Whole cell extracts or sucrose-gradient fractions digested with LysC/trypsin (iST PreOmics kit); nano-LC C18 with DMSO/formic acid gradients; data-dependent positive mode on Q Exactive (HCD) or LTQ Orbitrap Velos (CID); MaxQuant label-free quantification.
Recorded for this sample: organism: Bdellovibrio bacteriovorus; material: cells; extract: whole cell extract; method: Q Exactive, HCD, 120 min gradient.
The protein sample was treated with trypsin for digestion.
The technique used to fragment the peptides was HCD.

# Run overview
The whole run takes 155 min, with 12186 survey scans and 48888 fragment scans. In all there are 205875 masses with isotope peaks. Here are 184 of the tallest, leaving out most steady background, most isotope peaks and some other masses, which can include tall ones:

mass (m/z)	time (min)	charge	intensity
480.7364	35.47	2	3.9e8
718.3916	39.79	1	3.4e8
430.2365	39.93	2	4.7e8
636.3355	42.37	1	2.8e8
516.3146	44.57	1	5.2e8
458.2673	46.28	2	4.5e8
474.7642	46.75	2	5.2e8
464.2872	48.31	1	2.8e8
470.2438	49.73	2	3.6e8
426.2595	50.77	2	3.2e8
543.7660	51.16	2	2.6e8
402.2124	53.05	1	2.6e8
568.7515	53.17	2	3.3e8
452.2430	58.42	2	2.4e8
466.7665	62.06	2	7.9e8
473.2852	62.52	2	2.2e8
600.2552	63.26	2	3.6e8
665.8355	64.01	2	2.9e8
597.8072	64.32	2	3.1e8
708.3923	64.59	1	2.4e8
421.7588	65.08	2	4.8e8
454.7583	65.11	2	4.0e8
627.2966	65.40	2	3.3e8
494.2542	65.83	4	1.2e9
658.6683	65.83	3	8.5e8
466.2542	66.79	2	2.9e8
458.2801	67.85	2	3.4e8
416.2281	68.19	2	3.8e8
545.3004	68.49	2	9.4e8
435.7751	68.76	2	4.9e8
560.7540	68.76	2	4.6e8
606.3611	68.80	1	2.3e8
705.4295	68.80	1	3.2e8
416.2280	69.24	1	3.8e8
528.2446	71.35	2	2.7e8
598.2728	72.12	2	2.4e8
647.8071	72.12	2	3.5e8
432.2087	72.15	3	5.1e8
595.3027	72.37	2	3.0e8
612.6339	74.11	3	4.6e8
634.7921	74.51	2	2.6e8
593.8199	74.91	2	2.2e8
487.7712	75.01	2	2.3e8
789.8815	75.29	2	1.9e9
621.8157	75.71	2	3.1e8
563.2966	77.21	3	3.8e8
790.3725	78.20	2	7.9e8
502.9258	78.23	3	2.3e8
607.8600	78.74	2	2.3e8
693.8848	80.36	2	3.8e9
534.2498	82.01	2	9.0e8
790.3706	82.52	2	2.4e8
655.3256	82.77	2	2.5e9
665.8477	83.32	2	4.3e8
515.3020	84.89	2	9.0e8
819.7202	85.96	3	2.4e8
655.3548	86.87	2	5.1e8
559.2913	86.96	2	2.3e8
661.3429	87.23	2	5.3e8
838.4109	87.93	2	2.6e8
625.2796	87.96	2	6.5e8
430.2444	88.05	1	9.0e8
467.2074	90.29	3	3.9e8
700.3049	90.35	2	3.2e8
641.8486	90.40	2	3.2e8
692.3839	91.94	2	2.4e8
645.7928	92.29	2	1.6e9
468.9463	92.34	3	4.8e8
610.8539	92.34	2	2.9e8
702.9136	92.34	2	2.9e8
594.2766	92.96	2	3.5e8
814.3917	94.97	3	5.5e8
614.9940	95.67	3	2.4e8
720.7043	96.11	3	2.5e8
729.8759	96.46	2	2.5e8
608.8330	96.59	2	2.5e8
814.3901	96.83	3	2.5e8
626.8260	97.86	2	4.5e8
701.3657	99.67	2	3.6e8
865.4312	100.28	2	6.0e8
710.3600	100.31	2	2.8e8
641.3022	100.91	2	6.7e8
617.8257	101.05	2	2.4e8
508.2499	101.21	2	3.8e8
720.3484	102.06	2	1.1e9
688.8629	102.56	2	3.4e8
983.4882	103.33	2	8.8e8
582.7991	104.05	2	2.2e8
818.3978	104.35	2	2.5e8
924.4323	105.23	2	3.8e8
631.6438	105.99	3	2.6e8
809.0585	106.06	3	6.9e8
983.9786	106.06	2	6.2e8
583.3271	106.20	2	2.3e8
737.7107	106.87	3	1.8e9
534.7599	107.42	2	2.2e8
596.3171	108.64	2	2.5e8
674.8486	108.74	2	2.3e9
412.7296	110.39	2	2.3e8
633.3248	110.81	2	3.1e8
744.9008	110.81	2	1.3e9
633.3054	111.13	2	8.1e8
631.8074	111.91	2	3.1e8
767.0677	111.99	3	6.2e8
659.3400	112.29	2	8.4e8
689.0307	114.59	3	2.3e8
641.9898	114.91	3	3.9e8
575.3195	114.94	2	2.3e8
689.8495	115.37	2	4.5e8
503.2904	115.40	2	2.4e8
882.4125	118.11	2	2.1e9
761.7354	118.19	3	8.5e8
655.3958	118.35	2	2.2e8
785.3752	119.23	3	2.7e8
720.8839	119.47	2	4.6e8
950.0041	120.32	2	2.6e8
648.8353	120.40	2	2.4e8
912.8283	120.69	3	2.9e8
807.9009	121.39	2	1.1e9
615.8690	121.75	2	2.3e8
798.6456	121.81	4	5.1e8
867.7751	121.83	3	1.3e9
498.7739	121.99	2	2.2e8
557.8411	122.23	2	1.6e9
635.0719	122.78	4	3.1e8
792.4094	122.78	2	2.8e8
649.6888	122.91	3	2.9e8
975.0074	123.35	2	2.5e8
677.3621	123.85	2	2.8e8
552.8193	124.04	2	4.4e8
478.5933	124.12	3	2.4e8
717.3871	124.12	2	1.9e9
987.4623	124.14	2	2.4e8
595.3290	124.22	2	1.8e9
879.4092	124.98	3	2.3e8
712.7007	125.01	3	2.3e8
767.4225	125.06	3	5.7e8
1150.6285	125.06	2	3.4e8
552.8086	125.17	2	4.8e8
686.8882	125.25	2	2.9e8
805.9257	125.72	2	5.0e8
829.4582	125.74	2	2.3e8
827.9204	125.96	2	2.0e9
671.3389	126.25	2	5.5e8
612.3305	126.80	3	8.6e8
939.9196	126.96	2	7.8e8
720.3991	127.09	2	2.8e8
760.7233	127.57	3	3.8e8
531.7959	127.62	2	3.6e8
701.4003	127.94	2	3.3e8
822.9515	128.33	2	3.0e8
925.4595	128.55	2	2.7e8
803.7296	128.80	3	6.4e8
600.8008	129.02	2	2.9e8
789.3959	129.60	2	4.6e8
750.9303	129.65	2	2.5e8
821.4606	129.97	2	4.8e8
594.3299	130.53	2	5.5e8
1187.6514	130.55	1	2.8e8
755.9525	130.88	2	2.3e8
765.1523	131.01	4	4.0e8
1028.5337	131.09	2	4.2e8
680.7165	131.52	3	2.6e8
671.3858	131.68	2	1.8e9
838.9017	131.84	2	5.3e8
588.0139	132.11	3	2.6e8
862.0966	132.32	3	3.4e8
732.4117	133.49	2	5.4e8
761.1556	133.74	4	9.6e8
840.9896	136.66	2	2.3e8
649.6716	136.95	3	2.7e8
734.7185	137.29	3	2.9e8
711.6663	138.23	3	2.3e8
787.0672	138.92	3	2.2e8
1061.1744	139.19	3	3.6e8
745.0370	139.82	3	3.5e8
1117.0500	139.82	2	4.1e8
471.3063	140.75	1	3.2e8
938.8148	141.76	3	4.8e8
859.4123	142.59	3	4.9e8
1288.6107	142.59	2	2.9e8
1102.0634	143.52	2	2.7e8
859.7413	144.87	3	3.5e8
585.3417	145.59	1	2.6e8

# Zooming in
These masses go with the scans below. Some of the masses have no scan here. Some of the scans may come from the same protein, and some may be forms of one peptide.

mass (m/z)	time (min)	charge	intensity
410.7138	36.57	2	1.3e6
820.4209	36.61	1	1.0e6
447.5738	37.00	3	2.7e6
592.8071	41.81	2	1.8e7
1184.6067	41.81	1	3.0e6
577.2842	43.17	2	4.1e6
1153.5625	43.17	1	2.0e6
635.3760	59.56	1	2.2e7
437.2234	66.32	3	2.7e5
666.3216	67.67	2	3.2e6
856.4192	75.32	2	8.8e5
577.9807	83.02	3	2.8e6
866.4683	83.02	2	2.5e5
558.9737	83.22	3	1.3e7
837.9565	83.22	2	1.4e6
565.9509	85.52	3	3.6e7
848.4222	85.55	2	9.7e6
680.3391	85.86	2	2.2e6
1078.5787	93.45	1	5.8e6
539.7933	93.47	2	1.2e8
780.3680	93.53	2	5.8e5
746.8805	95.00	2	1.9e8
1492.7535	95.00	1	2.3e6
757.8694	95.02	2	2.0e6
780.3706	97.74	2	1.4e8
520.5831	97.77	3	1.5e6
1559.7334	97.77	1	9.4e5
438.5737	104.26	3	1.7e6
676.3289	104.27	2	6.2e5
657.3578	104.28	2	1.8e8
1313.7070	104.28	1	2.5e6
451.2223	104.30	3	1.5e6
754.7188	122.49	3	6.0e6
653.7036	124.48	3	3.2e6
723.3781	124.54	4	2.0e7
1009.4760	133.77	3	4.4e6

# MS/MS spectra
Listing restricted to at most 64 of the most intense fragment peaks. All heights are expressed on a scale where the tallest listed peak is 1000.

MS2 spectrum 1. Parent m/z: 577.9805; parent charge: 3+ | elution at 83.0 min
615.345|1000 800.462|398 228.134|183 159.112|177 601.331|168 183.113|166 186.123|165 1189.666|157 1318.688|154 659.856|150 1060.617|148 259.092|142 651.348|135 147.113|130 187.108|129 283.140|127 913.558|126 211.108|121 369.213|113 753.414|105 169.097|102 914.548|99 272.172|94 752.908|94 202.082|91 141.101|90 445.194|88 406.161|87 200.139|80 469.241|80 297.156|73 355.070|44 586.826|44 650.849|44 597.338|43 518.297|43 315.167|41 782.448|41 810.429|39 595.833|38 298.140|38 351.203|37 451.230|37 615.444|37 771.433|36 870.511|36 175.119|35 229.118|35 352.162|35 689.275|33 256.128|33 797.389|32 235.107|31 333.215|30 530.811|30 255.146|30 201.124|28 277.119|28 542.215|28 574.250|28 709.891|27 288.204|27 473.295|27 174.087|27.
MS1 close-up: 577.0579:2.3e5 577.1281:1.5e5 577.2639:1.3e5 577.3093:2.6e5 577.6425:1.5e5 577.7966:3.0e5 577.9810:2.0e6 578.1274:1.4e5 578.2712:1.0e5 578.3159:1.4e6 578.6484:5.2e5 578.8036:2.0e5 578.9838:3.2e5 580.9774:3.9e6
Annotation: y(1) 147.113, internal-SV-CO 159.112, internal-SV-H2O 169.097, internal-NS-CO 174.087, internal-SV 187.108, a(2) 200.139, internal-VE-CO 201.124, internal-NS 202.082, b(2)-NH3 211.108, b(2) 228.134, internal-VE 229.118, internal-EE 259.092, internal-EF 277.119, internal-PGQ 283.140, b(3)-H2O 297.156, b(3)-NH3 298.140, b(3) 315.167, y(3) 333.215, internal-EEF 406.161, internal-SVEE 445.194, internal-PGQSV 469.241, y(5) 518.297, y(9)^2 530.811, y(10)-NH3^2 586.826, y(6)-H2O 597.338, y(6) 615.345, y(11)-H2O^2 650.849, y(11)-NH3^2 651.348, y(11)^2 659.856, y(13)^2 752.908, y(13)^2+i 753.414, y(7)-H2O 782.448, y(7) 800.462, y(8) 913.558, y(9) 1060.617, y(10) 1189.666, y(11) 1318.688
Match: INSVEEFIK(cam)PGQSVK
ID confidence: 0.90

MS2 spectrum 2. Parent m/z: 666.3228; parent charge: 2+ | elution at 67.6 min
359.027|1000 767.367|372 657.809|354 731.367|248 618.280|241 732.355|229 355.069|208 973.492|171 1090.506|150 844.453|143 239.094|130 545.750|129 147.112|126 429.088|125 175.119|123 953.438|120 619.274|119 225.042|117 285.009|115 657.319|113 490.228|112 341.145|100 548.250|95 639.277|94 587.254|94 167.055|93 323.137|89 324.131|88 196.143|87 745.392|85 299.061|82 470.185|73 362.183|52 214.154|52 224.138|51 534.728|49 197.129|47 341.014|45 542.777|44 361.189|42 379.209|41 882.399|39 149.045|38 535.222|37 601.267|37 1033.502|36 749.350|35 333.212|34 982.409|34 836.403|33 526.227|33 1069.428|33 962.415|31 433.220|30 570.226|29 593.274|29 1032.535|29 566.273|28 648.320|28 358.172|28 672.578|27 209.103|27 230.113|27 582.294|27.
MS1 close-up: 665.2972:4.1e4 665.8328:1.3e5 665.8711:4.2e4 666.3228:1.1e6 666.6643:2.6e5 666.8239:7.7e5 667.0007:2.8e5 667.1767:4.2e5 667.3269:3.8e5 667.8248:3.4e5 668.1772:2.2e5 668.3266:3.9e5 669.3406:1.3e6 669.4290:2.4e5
Annotation: y(1) 147.112, a(2) 214.154, b(2)-H2O 224.138, y(3) 333.212, b(3)-NH3 362.183, b(3) 379.209, b(4)-NH3 433.220, b(9)-H2O^2 534.728, b(9)-NH3^2 535.222, y(9)^2 545.750, b(5)-NH3 570.226, b(5) 587.254, b(10)^2 593.274, p-H2O^2 657.319, p-NH3^2 657.809, y(6) 745.392, y(7) 882.399, y(8) 953.438, b(8)-NH3 982.409, b(9)-NH3 1069.428, y(9) 1090.506
Match: QLHADPWESVK + a sodium ion in place of a proton (+21.982 Da) (site open)
ID confidence: 0.90

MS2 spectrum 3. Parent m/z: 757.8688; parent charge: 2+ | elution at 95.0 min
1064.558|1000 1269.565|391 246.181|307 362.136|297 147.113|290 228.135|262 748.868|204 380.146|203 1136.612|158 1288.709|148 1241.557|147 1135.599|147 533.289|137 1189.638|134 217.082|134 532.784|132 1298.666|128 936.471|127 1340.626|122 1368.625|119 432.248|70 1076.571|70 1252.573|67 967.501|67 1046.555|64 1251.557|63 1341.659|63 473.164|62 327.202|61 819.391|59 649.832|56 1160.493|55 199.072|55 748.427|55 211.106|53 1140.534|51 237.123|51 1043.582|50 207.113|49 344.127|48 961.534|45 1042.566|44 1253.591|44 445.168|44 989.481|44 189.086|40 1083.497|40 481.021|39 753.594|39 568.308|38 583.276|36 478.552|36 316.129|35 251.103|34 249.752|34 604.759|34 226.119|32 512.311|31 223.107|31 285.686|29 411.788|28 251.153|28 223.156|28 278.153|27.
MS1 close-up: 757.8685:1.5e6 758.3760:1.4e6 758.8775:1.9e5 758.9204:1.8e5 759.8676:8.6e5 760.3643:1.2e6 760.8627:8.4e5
Annotation: y(1) 147.113, a(2) 189.086, b(2)-H2O 199.072, b(2) 217.082, internal-SY-CO 223.107, internal-APG 226.119, y(2) 246.181, internal-SY 251.103, b(3)-H2O 362.136, b(3) 380.146, y(4) 432.248, y(10)^2 532.784, y(10)^2+i 533.289, y(11)^2 568.308, y(5) 583.276, y(12)^2 649.832, p-H2O^2 748.868, b(8) 819.391, y(9) 967.501, y(10)-H2O 1046.555, y(10) 1064.558, b(10) 1083.497, y(11) 1135.599, y(11)+i 1136.612, b(11) 1140.534, b(12)-H2O 1251.557, b(12) 1269.565, y(12) 1298.666, b(13) 1368.625
Match: ESYAPGTIIEGEVK + a sodium ion in place of a proton (+21.982 Da) (site open)
ID confidence: 0.90

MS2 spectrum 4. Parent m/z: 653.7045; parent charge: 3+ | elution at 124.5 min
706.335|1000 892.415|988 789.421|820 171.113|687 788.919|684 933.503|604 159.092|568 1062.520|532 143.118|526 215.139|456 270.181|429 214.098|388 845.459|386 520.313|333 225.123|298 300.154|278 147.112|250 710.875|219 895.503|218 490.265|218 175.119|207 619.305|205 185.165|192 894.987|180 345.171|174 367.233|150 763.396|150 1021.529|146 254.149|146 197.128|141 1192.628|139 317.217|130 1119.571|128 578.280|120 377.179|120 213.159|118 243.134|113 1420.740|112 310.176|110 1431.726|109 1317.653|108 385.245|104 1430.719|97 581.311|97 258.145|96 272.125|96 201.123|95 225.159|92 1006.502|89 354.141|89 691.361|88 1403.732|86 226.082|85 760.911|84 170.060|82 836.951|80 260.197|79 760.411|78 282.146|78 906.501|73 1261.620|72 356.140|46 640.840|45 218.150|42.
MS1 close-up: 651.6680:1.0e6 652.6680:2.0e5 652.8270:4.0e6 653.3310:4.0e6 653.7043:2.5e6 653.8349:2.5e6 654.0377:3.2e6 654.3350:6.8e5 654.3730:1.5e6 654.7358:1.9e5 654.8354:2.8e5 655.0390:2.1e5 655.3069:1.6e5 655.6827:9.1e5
Annotation: a(2) 143.118, y(1) 147.112, b(2) 171.113, internal-SLG 258.145, y(2) 260.197, b(3) 270.181, internal-GVD 272.125, y(3) 317.217, y(12)^2 710.875, y(13)^2 760.411, y(13)^2+i 760.911, y(14)^2 788.919, y(14)^2+i 789.421, y(15)-NH3^2 836.951, y(15)^2 845.459, y(16)^2 894.987, y(10) 1192.628, y(12) 1420.740
Match: AVVLGVDIENERFSLGIK
ID confidence: 0.99
Likely co-fragmented peptide: ELGLWSELSDR (2+, m/z 652.83): y(1) 175.119, b(2) 243.134, b(3) 300.154, y(3) 377.179, y(5) 619.305, y(6) 706.335, y(7) 892.415, y(9) 1062.520

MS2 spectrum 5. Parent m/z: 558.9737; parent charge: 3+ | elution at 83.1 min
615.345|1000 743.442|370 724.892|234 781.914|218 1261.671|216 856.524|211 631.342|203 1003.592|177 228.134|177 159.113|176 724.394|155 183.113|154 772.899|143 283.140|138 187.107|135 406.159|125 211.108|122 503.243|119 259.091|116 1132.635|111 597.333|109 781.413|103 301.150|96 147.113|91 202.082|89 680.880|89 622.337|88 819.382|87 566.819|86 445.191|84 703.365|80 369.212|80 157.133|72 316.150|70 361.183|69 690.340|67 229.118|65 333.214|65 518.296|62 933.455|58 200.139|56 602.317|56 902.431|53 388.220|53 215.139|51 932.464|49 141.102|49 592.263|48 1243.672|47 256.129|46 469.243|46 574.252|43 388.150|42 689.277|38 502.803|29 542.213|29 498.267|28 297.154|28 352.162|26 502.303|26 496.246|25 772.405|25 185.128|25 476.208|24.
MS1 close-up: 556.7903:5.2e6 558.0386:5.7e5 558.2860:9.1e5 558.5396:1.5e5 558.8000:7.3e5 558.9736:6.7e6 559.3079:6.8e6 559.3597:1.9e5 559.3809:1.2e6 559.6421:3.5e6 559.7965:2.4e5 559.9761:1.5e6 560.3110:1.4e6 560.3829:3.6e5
Compared with scan 1, this peptide measures about 57.02 Da lighter. The peaks in common include scan 1's b(2), y(1), y(3), y(5) and y(6). Moved by the same mass, divided by the ion's charge: that scan's y(7) to 743.442, y(8) to 856.524, y(9) to 1003.592, y(9)^2 to 502.303, y(10) to 1132.635.
Annotation: y(1) 147.113, internal-SV-CO 159.113, internal-SV 187.107, a(2) 200.139, internal-NS 202.082, b(2)-NH3 211.108, b(2) 228.134, internal-VE 229.118, internal-EE 259.091, internal-PGQ 283.140, b(3)-H2O 297.154, internal-NSV 301.150, internal-SVE 316.150, y(3) 333.214, internal-EEF-H2O 388.150, internal-EEF 406.159, internal-SVEE 445.191, internal-PGQSV 469.243, y(9)^2 502.303, y(9)^2+i 502.803, y(5) 518.296, y(10)^2 566.819, y(6)-H2O 597.333, y(6) 615.345, y(11)-H2O^2 622.337, y(11)^2 631.342, y(12)^2 680.880, y(13)^2 724.394, y(13)^2+i 724.892, y(7) 743.442, y(14)-H2O^2 772.405, y(14)-NH3^2 772.899, y(14)^2 781.413, b(7) 819.382, y(8) 856.524, b(8) 932.464, y(9) 1003.592, y(10) 1132.635, y(11)-H2O 1243.672, y(11) 1261.671
Match: INSVEEFIKPGQSVK
ID confidence: 0.99

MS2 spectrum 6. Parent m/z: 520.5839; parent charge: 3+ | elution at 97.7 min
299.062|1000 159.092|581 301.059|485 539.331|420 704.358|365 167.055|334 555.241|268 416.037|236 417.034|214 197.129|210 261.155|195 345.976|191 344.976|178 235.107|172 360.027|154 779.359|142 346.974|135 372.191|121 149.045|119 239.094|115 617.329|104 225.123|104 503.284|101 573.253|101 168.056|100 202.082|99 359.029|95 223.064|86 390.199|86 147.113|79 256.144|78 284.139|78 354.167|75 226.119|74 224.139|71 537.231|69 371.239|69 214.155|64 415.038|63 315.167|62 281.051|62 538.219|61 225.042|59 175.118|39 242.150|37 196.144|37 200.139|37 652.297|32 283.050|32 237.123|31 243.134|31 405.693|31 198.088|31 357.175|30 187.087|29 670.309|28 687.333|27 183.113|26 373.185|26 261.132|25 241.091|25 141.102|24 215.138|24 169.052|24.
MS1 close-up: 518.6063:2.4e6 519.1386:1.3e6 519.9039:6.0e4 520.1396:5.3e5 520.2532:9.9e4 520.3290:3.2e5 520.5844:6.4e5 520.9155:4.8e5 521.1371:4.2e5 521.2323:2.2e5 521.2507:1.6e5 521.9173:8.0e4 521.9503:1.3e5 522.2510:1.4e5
Annotation: y(1) 147.113, imm W 159.092, y(3)-NH3^2 187.087, a(2) 214.155, b(2)-H2O 224.139, b(2)-NH3 225.123, b(2) 242.150, y(2) 261.155, internal-SNI 315.167, b(3)-NH3 354.167, internal-NIE 357.175, y(3)-H2O 372.191, y(3) 390.199, y(4) 503.284, b(5)-H2O 555.241, b(5) 573.253, y(5) 617.329, b(6)-H2O 652.297, b(6) 670.309, y(6)-NH3 687.333, y(6) 704.358
Match: QLESDPWSNIENK
ID confidence: 0.99

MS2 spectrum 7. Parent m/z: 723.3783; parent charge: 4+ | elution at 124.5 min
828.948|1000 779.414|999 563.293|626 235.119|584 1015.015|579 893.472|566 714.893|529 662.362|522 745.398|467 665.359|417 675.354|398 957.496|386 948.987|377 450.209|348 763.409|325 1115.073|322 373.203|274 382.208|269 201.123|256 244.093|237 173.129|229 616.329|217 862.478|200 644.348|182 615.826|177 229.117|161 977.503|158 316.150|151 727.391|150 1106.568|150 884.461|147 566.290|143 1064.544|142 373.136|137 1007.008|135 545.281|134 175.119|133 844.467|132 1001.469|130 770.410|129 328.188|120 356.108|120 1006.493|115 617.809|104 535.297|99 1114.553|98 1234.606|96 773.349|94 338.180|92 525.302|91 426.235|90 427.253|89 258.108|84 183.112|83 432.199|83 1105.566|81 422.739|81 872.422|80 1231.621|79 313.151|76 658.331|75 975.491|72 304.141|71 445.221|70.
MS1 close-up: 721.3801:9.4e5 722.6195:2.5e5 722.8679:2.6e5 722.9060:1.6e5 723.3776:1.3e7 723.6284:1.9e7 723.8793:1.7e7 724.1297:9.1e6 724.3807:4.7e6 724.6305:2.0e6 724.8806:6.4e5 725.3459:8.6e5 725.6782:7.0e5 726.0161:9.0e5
Annotation: internal-VT-CO 173.129, y(1) 175.119, internal-VT-H2O 183.112, internal-VT 201.123, internal-EV 229.117, b(2) 235.119, internal-DQ 244.093, internal-QE 258.108, b(3)-H2O 304.141, internal-PSQ 313.151, internal-TVD 316.150, internal-VEV 328.188, y(5)^2 338.180, internal-DQE 373.136, b(7)-H2O^2 373.203, b(7)^2 382.208, b(8)-H2O^2 422.739, internal-PSQI 426.235, y(3)-H2O 427.253, b(4)-H2O 432.199, b(4) 450.209, internal-PSQIV 525.302, a(5) 535.297, b(5)-H2O 545.281, b(5) 563.293, y(9)^2 566.290, y(10)^2 615.826, y(10)^2+i 616.329, b(11)^2 617.809, b(6)-H2O 644.348, y(5)-NH3 658.331, b(6) 662.362, y(11)^2 665.359, y(5) 675.354, y(12)^2 714.893, b(7)-H2O 745.398, b(7) 763.409, y(13)-H2O^2 770.410, y(6)-NH3 773.349, y(13)^2 779.414, y(14)^2 828.948, b(8)-H2O 844.467, b(8) 862.478, y(7)-NH3 872.422, y(15)-H2O^2 884.461, y(15)^2 893.472, y(16)-NH3^2 948.987, y(16)^2 957.496, b(9) 977.503, y(8)-NH3 1001.469, y(17)-NH3^2 1006.493, y(17)^2 1015.015, y(18)^2 1064.544, b(10) 1105.566, y(9)-NH3 1114.553, y(19)^2 1115.073, b(11) 1234.606
Match: HPSQIVTVDQEVEVVVLEVDTENRR
ID confidence: 0.99

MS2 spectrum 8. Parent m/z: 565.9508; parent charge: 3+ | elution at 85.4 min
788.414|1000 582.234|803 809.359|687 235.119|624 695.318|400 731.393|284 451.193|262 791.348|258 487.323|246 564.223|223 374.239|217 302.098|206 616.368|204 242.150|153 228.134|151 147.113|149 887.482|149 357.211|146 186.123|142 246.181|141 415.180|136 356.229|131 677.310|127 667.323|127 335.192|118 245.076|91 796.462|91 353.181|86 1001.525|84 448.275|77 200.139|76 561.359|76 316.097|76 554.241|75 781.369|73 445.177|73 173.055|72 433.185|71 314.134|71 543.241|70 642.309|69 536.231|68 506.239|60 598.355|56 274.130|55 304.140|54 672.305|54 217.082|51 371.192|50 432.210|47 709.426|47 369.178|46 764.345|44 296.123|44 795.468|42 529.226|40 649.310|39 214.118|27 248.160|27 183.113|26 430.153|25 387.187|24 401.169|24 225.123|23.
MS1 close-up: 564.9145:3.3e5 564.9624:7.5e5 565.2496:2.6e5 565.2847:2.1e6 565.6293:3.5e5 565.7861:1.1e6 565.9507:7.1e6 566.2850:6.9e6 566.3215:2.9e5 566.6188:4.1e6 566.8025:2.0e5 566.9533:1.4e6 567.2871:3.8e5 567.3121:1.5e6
Annotation: y(1) 147.113, internal-GD 173.055, internal-NV-CO 186.123, internal-LN-CO 200.139, internal-NV 214.118, internal-SE 217.082, internal-LN 228.134, b(2) 235.119, internal-IQ 242.150, internal-DE 245.076, y(2) 246.181, internal-PSE-H2O 296.123, internal-GDE 302.098, b(3)-H2O 304.140, internal-PSE 314.134, internal-EIQ-H2O 353.181, y(3)-H2O 356.229, y(3)-NH3 357.211, internal-EIQ 371.192, y(3) 374.239, internal-VGDE 401.169, internal-GDEI 415.180, b(4)-H2O 433.185, internal-PSEM 445.177, b(4) 451.193, y(4) 487.323, a(5) 554.241, b(5)-H2O 564.223, b(5) 582.234, y(5)-H2O 598.355, y(5) 616.368, a(6) 667.323, internal-PSEMLN 672.305, b(6)-H2O 677.310, b(6) 695.318, y(6) 731.393, a(7) 781.369, y(7) 788.414, b(7)-H2O 791.348, b(7) 809.359, y(8) 887.482, y(9) 1001.525
Match: HPSEMLNVGDEIQVK
ID confidence: 0.99

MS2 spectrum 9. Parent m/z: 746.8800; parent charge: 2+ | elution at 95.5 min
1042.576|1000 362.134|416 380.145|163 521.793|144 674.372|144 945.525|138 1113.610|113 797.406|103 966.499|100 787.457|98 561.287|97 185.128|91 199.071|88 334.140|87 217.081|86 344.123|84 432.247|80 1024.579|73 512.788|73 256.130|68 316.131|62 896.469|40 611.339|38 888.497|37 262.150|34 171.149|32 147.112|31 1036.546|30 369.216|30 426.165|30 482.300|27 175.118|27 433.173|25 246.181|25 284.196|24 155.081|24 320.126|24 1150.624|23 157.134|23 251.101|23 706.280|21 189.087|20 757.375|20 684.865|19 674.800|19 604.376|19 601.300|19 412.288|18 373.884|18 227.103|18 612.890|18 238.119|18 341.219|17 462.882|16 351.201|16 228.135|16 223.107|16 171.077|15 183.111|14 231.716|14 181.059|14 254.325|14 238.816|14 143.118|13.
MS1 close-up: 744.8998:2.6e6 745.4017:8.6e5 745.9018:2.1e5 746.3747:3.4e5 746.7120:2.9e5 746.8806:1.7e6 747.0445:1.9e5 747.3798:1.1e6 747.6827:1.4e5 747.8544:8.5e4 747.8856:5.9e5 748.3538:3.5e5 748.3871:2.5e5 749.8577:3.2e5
Compared with scan 3, this peptide measures about 21.98 Da lighter. Shared peaks include scan 3's b(2), b(3), y(1), y(2) and y(4). Moved by the same mass, divided by the ion's charge: scan 3's y(5) to 561.287, y(9) to 945.525, y(10) to 1042.576, y(10)^2 to 521.793, y(11) to 1113.610.
Annotation: y(1) 147.112, internal-PG 155.081, a(2) 189.087, b(2)-H2O 199.071, b(2) 217.081, internal-SY-CO 223.107, internal-PGT-H2O 238.119, y(2) 246.181, internal-SY 251.101, internal-PGT 256.130, b(3)-H2O 362.134, internal-PGTI 369.216, b(3) 380.145, y(4) 432.247, b(4)-H2O 433.173, internal-PGTII 482.300, y(10)-H2O^2 512.788, y(10)^2 521.793, y(5) 561.287, internal-PGTIIE 611.339, y(6) 674.372, y(7) 787.457, y(8) 888.497, y(9) 945.525, y(10)-H2O 1024.579, y(10) 1042.576, y(11) 1113.610
Match: ESYAPGTIIEGEVK
ID confidence: 0.99

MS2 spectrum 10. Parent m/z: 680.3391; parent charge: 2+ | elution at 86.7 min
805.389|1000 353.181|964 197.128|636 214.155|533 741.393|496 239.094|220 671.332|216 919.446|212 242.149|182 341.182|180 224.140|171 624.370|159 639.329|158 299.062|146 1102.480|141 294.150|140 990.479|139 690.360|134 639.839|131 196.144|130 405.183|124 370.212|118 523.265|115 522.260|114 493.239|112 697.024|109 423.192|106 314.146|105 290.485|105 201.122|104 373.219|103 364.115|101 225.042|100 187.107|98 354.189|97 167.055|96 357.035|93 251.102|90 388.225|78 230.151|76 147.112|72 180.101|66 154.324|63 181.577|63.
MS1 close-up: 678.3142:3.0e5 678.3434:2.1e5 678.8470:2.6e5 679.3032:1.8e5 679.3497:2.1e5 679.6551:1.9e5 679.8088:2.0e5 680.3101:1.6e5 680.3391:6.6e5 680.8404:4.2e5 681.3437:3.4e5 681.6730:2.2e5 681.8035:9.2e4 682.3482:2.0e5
Annotation: y(1) 147.112, a(2) 214.155, b(2)-H2O 224.140, y(2)-CH4SO 230.151, b(2) 242.149, y(2) 294.150, internal-QAN 314.146, b(3)-NH3 353.181, b(3) 370.212, y(3)-H2O 405.183, y(3) 423.192, y(4) 522.260, p-H2O^2 671.332, y(6)-CH4SO 741.393, y(6) 805.389, y(7) 919.446, y(8) 990.479
Match: QLQANPWVEM(ox)K
ID confidence: 0.99

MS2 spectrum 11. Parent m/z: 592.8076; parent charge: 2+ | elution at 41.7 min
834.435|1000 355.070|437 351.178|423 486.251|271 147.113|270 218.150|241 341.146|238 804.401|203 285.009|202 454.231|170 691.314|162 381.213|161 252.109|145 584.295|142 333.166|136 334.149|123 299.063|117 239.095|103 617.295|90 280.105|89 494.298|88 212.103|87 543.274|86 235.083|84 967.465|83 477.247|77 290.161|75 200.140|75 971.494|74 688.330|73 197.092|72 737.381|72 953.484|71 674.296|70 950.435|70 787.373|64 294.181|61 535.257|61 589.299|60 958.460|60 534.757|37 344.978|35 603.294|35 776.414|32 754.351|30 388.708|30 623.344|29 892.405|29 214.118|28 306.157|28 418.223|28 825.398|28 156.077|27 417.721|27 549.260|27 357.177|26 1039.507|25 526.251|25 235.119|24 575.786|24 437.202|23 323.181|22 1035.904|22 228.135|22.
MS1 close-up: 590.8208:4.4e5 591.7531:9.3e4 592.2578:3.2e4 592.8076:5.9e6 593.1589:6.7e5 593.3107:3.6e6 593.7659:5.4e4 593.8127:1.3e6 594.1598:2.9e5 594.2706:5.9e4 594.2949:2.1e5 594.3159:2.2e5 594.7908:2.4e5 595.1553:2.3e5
Annotation: y(1) 147.113, b(2)-NH3 197.092, y(2)-H2O 200.140, internal-PN 212.103, b(2) 214.118, y(2) 218.150, internal-HP 235.119, internal-NH 252.109, a(3) 323.181, b(3)-H2O 333.166, b(3)-NH3 334.149, internal-PNE 341.146, b(3) 351.178, internal-NEL 357.177, y(3) 381.213, y(7)^2 417.721, y(7)^2+i 418.223, internal-PNEL 454.231, y(8)-H2O^2 477.247, y(8)^2 486.251, y(4) 494.298, y(9)-NH3^2 534.757, y(9)^2 543.274, p-NH3^2 584.295, internal-PNELY 617.295, y(5) 623.344, b(6)-NH3 674.296, internal-PNELYA 688.330, b(6) 691.314, y(6) 737.381, b(7)-NH3 787.373, b(7) 804.401, y(7) 834.435, b(8)-NH3 950.435, y(8)-H2O 953.484, b(8) 967.465, y(8) 971.494
Match: VNHPNELYAK
ID confidence: 0.99

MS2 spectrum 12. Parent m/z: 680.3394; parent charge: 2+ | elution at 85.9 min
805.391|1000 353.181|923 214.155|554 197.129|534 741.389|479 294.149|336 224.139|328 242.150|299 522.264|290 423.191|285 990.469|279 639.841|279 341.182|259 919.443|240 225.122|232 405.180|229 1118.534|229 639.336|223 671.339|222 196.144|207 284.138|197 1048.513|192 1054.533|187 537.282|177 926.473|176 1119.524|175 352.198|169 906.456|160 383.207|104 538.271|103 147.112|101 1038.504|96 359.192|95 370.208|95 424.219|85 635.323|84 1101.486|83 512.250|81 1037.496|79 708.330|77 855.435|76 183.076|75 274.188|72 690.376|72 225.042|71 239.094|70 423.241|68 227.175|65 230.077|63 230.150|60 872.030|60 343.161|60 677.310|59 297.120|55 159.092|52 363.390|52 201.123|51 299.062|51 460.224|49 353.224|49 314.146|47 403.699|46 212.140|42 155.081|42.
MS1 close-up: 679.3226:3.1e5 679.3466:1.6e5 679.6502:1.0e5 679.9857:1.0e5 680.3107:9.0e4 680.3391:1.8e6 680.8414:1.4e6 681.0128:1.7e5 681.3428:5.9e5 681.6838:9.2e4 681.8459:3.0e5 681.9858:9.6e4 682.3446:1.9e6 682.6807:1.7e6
The same precursor as scan 10. The peaks in common include that scan's b(3), y(1), y(2), y(3), y(4), y(6), y(7) and y(8).
Annotation: y(1) 147.112, imm W 159.092, a(2) 214.155, b(2)-H2O 224.139, b(2)-NH3 225.122, y(2)-CH4SO 230.150, b(2) 242.150, internal-PW 284.138, y(2) 294.149, internal-QAN 314.146, b(3)-H2O 352.198, b(3)-NH3 353.181, y(3)-CH4SO 359.192, b(3) 370.208, internal-PWV 383.207, y(3)-H2O 405.180, y(3) 423.191, b(4)-H2O 423.241, b(4)-NH3 424.219, y(7)^2 460.224, internal-PWVE 512.250, y(4) 522.264, b(5)-H2O 537.282, b(5)-NH3 538.271, b(6)-NH3 635.323, p-H2O^2 671.339, y(5) 708.330, y(6)-CH4SO 741.389, y(6) 805.391, y(7)-CH4SO 855.435, y(7) 919.443, y(8)-CH4SO 926.473, y(8) 990.469, b(9)-H2O 1048.513, y(9)-CH4SO 1054.533, y(9)-NH3 1101.486, y(9) 1118.534
Match: QLQANPWVEM(ox)K
ID confidence: 0.99

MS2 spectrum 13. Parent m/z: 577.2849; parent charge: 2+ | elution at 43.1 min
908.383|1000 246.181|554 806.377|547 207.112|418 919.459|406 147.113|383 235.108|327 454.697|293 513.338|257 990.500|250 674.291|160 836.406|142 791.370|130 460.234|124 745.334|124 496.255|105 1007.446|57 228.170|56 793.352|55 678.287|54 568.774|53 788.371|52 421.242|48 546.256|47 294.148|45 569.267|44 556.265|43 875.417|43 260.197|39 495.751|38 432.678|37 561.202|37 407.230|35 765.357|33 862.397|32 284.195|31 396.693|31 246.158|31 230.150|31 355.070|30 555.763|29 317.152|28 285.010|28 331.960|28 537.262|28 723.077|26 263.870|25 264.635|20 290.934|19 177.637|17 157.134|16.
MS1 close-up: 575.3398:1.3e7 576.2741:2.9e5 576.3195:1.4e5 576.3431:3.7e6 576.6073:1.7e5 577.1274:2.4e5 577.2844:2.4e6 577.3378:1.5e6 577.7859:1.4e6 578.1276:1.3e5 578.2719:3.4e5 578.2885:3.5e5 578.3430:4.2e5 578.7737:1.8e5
Annotation: y(1) 147.113, a(2) 207.112, y(2)-H2O 228.170, b(2) 235.108, y(2) 246.181, b(8)^2 454.697, y(8)^2 460.234, y(9)^2 495.751, p-NH3^2 568.774, y(7)-H2O 788.371, y(7) 806.377, b(8) 908.383, y(8) 919.459, y(9) 990.500, b(9) 1007.446
Match: YAIGTQHDVK + a sodium ion in place of a proton (+21.982 Da) (site open)
ID confidence: 0.90

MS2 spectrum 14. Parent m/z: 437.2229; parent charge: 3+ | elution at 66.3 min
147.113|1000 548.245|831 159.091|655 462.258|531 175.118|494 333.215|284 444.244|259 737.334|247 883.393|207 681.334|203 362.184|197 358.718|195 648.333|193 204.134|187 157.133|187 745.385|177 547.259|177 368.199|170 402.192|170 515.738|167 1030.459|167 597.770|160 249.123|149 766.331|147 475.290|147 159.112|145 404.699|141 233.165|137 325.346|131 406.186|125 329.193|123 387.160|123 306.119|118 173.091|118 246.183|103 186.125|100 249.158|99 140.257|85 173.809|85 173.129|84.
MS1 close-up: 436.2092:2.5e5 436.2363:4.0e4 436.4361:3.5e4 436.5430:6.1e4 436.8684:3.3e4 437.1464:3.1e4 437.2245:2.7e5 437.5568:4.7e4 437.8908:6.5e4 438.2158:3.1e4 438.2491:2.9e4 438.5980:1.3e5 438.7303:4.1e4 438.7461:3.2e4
Compared with scan 2, this peptide measures about 21.98 Da lighter. Shared peaks include that scan's y(1), y(3) and y(6).
Annotation: y(1) 147.113, imm W 159.091, y(2) 246.183, y(3) 333.215, b(3)-NH3 362.184, y(4)-H2O 444.244, y(4) 462.258, b(5)-H2O 547.259, b(5)-NH3 548.245, y(5) 648.333, y(6) 745.385
Match: QLHADPWESVK
ID confidence: 0.99

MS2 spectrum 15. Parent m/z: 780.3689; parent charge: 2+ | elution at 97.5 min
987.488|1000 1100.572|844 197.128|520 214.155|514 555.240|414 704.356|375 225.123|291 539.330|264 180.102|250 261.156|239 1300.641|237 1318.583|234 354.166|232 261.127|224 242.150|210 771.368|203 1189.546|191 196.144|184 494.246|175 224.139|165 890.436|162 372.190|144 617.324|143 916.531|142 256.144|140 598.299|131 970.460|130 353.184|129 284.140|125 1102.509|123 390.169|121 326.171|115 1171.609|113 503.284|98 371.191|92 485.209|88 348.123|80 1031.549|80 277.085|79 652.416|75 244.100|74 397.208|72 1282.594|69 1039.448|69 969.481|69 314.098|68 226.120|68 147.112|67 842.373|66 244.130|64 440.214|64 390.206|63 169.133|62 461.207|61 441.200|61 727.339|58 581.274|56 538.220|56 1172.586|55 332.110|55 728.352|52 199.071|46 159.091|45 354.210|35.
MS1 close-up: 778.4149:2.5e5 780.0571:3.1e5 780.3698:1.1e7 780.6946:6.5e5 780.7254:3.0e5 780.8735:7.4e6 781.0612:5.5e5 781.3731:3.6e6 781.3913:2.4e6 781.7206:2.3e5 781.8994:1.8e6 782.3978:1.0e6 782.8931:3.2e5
The same neutral mass as scan 6, at another charge and at about the same time. Shared peaks include scan 6's b(2), y(1), y(2), y(4), y(5) and y(6).
Annotation: y(1) 147.112, imm W 159.091, a(2) 214.155, b(2)-H2O 224.139, b(2)-NH3 225.123, b(2) 242.150, y(2)-NH3 244.130, internal-PW-CO 256.144, y(2) 261.156, internal-PW 284.140, internal-ESD-H2O 314.098, internal-ESD 332.110, b(3)-H2O 353.184, b(3)-NH3 354.166, b(3) 371.191, y(3)-H2O 372.190, b(4)-H2O 440.214, b(4)-NH3 441.200, y(8)^2 494.246, y(4) 503.284, b(5)-H2O 555.240, internal-PWSNI 598.299, y(5) 617.324, y(6) 704.356, internal-PWSNIE 727.339, p-H2O^2 771.368, y(7) 890.436, y(8)-H2O 969.481, y(8)-NH3 970.460, y(8) 987.488, b(9)-H2O 1039.448, y(9) 1102.509, y(10) 1189.546, y(11) 1318.583
Match: QLESDPWSNIENK
ID confidence: 0.99

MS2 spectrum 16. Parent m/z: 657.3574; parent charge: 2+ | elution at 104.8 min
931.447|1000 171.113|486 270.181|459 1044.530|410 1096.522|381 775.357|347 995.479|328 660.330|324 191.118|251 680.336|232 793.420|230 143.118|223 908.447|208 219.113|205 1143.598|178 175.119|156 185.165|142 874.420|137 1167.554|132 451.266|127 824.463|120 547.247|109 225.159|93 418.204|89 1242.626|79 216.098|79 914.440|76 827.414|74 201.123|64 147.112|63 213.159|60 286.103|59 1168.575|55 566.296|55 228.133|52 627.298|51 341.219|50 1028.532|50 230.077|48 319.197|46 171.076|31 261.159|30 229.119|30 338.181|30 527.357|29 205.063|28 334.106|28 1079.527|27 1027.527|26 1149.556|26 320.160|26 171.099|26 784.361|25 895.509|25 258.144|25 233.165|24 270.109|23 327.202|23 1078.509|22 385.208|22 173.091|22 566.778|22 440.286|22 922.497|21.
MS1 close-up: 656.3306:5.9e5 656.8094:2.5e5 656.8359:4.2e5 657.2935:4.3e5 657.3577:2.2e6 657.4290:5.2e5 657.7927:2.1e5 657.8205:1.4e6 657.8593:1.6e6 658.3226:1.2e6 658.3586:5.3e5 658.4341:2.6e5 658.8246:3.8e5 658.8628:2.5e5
Against scan 4, this peptide measures about 645.39 Da lighter. Shared peaks include that scan's b(2) and b(3). Shifted by that mass: that scan's y(10) to 547.247 (y(4) here), y(12) to 775.357 (y(6) here).
Annotation: a(2) 143.118, b(2) 171.113, y(1) 175.119, internal-VL-CO 185.165, internal-DI-CO 201.123, internal-VL 213.159, internal-DI 229.119, b(3) 270.181, internal-LGVD 385.208, y(3) 418.204, b(5) 440.286, y(4) 547.247, y(5) 660.330, y(6) 775.357, y(7) 874.420, y(8) 931.447, y(9) 1044.530, y(10) 1143.598
Match: AVVLGVDIENER
ID confidence: 0.99
Likely co-fragmented peptide: FATSDLNDLYR (2+, m/z 657.82): b(2) 219.113, b(3) 320.160, y(2) 338.181, y(3) 451.266, y(4) 566.296, y(5) 680.336, y(6) 793.420, y(7) 908.447, y(8) 995.479, y(9) 1096.522, y(10) 1167.554

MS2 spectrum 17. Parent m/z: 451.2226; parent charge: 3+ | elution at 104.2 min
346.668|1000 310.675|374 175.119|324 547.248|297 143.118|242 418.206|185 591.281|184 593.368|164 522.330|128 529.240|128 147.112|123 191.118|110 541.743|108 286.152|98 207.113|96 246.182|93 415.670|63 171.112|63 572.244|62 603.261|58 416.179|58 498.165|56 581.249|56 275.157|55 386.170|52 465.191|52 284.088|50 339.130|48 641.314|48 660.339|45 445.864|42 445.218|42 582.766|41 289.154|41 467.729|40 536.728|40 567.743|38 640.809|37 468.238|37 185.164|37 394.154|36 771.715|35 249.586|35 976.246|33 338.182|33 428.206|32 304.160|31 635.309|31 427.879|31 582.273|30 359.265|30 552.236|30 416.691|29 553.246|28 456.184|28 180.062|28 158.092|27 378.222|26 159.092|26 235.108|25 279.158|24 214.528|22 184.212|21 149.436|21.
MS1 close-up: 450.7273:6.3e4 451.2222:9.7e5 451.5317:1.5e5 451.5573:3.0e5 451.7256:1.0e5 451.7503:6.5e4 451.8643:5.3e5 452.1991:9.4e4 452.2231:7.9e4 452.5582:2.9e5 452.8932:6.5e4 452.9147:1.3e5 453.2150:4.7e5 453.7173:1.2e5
Against scan 16, the neutral mass is about 37.95 Da heavier. Recurring here: scan 16's b(2), y(1), y(3), y(4) and y(5).
Annotation: a(2) 143.118, y(1)-NH3 158.092, b(2) 171.112, y(1) 175.119, y(2)-H2O 286.152, y(2) 304.160, y(3) 418.206, p-H2O^3 445.218, y(4)-H2O 529.240, y(9)^2 541.743, y(4) 547.248, y(10)-H2O^2 582.273, y(10)-NH3^2 582.766, y(10)^2 591.281, y(11)^2 640.809, y(11)^2+i 641.314, y(5) 660.339
Match: AVVLGVDIENER + a calcium ion in place of two protons (+37.947 Da) (site open)
ID confidence: 0.90

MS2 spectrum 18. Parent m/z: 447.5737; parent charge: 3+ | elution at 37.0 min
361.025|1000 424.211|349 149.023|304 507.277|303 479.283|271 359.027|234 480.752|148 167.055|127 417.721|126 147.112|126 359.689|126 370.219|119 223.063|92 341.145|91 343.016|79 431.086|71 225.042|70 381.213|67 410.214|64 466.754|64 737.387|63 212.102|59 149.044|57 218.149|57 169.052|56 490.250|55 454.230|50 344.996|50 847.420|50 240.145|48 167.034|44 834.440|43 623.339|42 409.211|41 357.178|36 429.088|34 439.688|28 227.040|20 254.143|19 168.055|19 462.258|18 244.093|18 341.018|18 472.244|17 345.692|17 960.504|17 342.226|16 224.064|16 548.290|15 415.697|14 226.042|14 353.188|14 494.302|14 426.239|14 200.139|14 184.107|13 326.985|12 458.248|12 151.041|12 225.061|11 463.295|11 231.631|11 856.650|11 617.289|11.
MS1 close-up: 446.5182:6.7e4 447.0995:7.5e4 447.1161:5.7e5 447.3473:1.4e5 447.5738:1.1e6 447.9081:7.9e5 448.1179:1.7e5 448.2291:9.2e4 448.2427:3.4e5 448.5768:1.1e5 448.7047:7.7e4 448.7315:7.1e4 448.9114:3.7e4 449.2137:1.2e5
Against scan 11, this peptide measures about 156.10 Da heavier. Shared peaks include that scan's y(1), y(2), y(3), y(4), y(5), y(6), y(7) and y(7)^2. Moved by the same mass: that scan's b(2) to 370.219 (b(3) here), b(3) to 507.277 (b(4) here), b(6) to 847.420 (b(7) here), b(7) to 960.504 (b(8) here).
Annotation: y(1) 147.112, y(2)-H2O 200.139, y(2) 218.149, b(4)^2 254.143, internal-PNE 341.145, a(3) 342.226, b(3)-NH3 353.188, internal-NEL 357.178, b(6)^2 359.689, b(3) 370.219, y(3) 381.213, y(7)-NH3^2 409.211, b(7)-NH3^2 415.697, y(7)^2 417.721, b(7)^2 424.211, internal-PNEL 454.230, b(8)-NH3^2 472.244, a(4) 479.283, b(8)^2 480.752, b(4)-NH3 490.250, y(4) 494.302, b(4) 507.277, internal-PNELY 617.289, y(5) 623.339, y(6) 737.387, y(7) 834.440, b(7) 847.420, b(8) 960.504
Match: RVNHPNELYAK
ID confidence: 0.99

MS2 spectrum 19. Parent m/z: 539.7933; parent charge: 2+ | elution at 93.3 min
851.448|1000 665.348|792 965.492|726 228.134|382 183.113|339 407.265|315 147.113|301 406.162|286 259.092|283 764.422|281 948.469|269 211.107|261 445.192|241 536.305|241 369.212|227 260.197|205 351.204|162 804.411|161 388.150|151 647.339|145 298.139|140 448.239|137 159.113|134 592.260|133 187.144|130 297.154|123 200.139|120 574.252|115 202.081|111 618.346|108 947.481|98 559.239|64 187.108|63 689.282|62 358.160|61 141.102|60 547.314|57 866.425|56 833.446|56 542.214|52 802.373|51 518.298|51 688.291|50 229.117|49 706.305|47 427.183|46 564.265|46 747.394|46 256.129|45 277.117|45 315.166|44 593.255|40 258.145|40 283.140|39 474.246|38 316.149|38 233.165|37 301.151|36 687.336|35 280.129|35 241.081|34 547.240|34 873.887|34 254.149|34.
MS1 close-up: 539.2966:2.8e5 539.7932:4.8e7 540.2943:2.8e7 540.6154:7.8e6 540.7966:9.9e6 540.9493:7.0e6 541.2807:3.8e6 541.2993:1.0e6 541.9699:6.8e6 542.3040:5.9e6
Relative to scan 5, the neutral mass is about 596.33 Da lighter. Shared peaks include scan 5's b(2) and y(1). Shifted by that mass: that scan's y(8) to 260.197 (y(2) here), y(9) to 407.265 (y(3) here), y(10) to 536.305 (y(4) here), y(11) to 665.348 (y(5) here).
Annotation: y(1) 147.113, internal-SV-CO 159.113, internal-SV 187.108, a(2) 200.139, internal-NS 202.081, b(2)-NH3 211.107, b(2) 228.134, internal-VE 229.117, internal-EE-H2O 241.081, internal-EE 259.092, y(2) 260.197, internal-EF 277.117, internal-NSV-H2O 283.140, b(3)-H2O 297.154, b(3)-NH3 298.139, internal-NSV 301.151, b(3) 315.166, internal-SVE 316.149, internal-VEE 358.160, internal-EEF-H2O 388.150, internal-EEF 406.162, y(3) 407.265, internal-SVEE 445.192, y(8)-H2O^2 474.246, y(4)-H2O 518.298, y(4) 536.305, y(5)-H2O 647.339, y(5) 665.348, y(6)-NH3 747.394, y(6) 764.422, y(7)-H2O 833.446, y(7) 851.448, y(8)-H2O 947.481, y(8)-NH3 948.469, y(8) 965.492
Match: INSVEEFIK
ID confidence: 0.99

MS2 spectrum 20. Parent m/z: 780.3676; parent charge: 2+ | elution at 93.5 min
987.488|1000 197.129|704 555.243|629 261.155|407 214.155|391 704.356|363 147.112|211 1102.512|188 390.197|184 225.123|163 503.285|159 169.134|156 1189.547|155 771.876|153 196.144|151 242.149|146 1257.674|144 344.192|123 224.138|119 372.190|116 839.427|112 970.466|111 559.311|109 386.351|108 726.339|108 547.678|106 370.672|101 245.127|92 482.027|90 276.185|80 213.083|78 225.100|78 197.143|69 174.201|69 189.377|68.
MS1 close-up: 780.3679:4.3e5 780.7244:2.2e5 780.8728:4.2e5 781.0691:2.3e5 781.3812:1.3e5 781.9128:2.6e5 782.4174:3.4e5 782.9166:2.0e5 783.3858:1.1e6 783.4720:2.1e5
Same precursor as scan 15, but 4 min earlier. Recurring here: scan 15's b(2), y(1), y(2), y(4), y(6), y(8), y(9) and y(10).
Annotation: y(1) 147.112, a(2) 214.155, b(2)-H2O 224.138, b(2)-NH3 225.123, b(2) 242.149, y(2) 261.155, y(3)-H2O 372.190, y(3) 390.197, y(4) 503.285, b(5)-H2O 555.243, y(6) 704.356, y(8)-NH3 970.466, y(8) 987.488, y(9) 1102.512, y(10) 1189.547
Match: QLESDPWSNIENK
ID confidence: 0.99

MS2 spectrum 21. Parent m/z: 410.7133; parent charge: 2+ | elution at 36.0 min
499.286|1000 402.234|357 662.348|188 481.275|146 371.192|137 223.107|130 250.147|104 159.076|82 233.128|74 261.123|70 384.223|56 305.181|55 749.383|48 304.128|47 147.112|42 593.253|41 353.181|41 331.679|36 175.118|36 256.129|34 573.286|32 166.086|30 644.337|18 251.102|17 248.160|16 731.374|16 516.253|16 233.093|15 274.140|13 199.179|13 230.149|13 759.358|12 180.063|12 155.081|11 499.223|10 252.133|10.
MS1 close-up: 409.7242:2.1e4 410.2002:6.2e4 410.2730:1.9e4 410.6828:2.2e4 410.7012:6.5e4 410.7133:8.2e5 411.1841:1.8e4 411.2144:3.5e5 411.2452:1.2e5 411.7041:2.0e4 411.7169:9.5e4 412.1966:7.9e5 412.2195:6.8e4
Annotation: y(1) 147.112, internal-PG 155.081, b(2) 159.076, internal-SY-CO 223.107, y(2)-H2O 230.149, internal-SY-H2O 233.093, internal-YP-CO 233.128, y(2) 248.160, y(5)^2 250.147, internal-SY 251.102, internal-PPG 252.133, internal-PGT 256.129, internal-YP 261.123, b(3)-H2O 304.128, y(3) 305.181, y(6)^2 331.679, internal-PPGT 353.181, y(4)-H2O 384.223, y(4) 402.234, y(5)-H2O 481.275, y(5) 499.286, y(6)-H2O 644.337, y(6) 662.348, y(7)-H2O 731.374, y(7) 749.383
Match: ASYPPGTK
ID confidence: 0.99

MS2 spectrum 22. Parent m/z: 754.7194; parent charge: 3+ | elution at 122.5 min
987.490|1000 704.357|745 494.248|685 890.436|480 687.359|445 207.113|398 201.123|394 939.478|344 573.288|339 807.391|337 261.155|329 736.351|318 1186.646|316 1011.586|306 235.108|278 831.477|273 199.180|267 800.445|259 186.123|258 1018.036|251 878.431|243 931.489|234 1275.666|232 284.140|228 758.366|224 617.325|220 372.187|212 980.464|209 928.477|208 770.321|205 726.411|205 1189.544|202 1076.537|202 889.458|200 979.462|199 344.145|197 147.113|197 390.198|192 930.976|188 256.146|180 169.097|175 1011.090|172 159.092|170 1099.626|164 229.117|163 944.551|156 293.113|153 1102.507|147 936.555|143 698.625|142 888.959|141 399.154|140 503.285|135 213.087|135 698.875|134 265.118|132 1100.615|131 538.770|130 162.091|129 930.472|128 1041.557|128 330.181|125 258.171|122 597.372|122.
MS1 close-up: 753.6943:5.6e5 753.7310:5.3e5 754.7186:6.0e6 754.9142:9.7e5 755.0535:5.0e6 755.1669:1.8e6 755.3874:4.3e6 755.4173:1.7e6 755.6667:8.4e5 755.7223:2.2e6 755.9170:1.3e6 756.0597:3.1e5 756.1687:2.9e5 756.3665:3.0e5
Against scan 6, this peptide measures about 702.41 Da heavier. Recurring here: that scan's y(1), y(2), y(3), y(4), y(5) and y(6). Shifted by that mass: scan 6's b(2) to 944.551 (b(8) here), b(5) to 1275.666 (b(11) here).
Annotation: y(1) 147.113, imm W 159.092, internal-SL 201.123, a(2) 207.113, internal-DP 213.087, b(2) 235.108, internal-PW-CO 256.146, y(2) 261.155, internal-PW 284.140, b(3)-H2O 330.181, y(3)-H2O 372.187, y(3) 390.198, y(8)^2 494.248, y(4) 503.285, y(5) 617.325, y(6) 704.357, b(7) 831.477, y(7) 890.436, b(8) 944.551, y(8) 987.490, y(9) 1102.507, y(10) 1189.544, b(11) 1275.666
Match: FSLGIK(cam)QLESDPWSNIENK
ID confidence: 0.70
Next best: none of these [0.30]

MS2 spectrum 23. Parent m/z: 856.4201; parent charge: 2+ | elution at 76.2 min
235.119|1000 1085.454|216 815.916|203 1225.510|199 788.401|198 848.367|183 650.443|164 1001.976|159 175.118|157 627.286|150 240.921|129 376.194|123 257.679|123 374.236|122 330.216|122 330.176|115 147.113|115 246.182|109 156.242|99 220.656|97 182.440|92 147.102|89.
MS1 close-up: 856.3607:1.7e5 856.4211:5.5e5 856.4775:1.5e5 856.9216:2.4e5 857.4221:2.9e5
Compared with scan 8, this peptide measures about 16.00 Da heavier. Recurring here: that scan's b(2), y(1), y(2), y(3) and y(7).
Annotation: y(1) 147.113, b(2) 235.119, y(2) 246.182, y(3) 374.236, y(7) 788.401, b(11) 1225.510
Match: HPSEM(ox)LNVGDEIQVK
ID confidence: 0.90

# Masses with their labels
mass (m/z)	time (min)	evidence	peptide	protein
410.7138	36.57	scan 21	ASYPPGTK	rpsA
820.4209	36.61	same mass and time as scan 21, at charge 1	ASYPPGTK	rpsA
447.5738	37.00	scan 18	RVNHPNELYAK	rpsA
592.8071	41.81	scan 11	VNHPNELYAK	rpsA
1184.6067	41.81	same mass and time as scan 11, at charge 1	VNHPNELYAK	rpsA
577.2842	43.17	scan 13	YAIGTQHDVK + a sodium ion in place of a proton (+21.982 Da) (site open)	rpsA
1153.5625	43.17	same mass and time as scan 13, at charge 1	YAIGTQHDVK with a sodium ion in place of a proton (+21.982 Da); the site is not settled	rpsA
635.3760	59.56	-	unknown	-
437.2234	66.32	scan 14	QLHADPWESVK	rpsA
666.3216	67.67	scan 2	QLHADPWESVK + a sodium ion in place of a proton (+21.982 Da) (site open)	rpsA
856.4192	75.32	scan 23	HPSEM(ox)LNVGDEIQVK	rpsA
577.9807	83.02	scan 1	INSVEEFIK(cam)PGQSVK	rpsA
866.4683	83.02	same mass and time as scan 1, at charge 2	INSVEEFIK(cam)PGQSVK	rpsA
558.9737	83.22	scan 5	INSVEEFIKPGQSVK	rpsA
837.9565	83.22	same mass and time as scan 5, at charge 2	INSVEEFIKPGQSVK	rpsA
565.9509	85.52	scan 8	HPSEMLNVGDEIQVK	rpsA
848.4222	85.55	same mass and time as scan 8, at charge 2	HPSEMLNVGDEIQVK	rpsA
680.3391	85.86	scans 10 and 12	QLQANPWVEM(ox)K	rpsA
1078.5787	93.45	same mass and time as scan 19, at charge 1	INSVEEFIK	rpsA
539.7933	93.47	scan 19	INSVEEFIK	rpsA
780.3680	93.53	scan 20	QLESDPWSNIENK	rpsA
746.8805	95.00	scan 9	ESYAPGTIIEGEVK	rpsA
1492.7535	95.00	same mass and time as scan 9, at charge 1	ESYAPGTIIEGEVK	rpsA
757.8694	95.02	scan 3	ESYAPGTIIEGEVK and a sodium ion in place of a proton (+21.982 Da), position not fixed by the fragments	rpsA
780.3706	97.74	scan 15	QLESDPWSNIENK	rpsA
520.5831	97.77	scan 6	QLESDPWSNIENK	rpsA
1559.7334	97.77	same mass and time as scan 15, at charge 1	QLESDPWSNIENK	rpsA
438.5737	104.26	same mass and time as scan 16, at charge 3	AVVLGVDIENER	rpsA
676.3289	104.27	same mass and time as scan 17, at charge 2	AVVLGVDIENER plus a calcium ion in place of two protons (+37.947 Da), site not determined	rpsA
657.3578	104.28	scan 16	AVVLGVDIENER	rpsA
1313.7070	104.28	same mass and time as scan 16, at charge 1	AVVLGVDIENER	rpsA
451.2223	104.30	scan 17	AVVLGVDIENER with a calcium ion in place of two protons (+37.947 Da) (unlocalised)	rpsA
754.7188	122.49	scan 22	FSLGIK(cam)QLESDPWSNIENK (uncertain)	rpsA, if the peptide is right
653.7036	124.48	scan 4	AVVLGVDIENERFSLGIK	rpsA
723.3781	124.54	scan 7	HPSQIVTVDQEVEVVVLEVDTENRR	rpsA
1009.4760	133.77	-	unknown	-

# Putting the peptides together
- Scans 1, 2, 3, 4, 5, 6, 7, 8, 9, 10, 11, 12, 13, 14, 15, 16, 17, 18, 19, 20, 21 and 23: 14 peptides of Small ribosomal subunit protein bS1 (rpsA, Q6MP05). These scans cover residues 263-277, 294-312, 350-374, 381-405, 434-444, 450-490 and 521-535 of its 595 residues. Scan 22 may belong here too.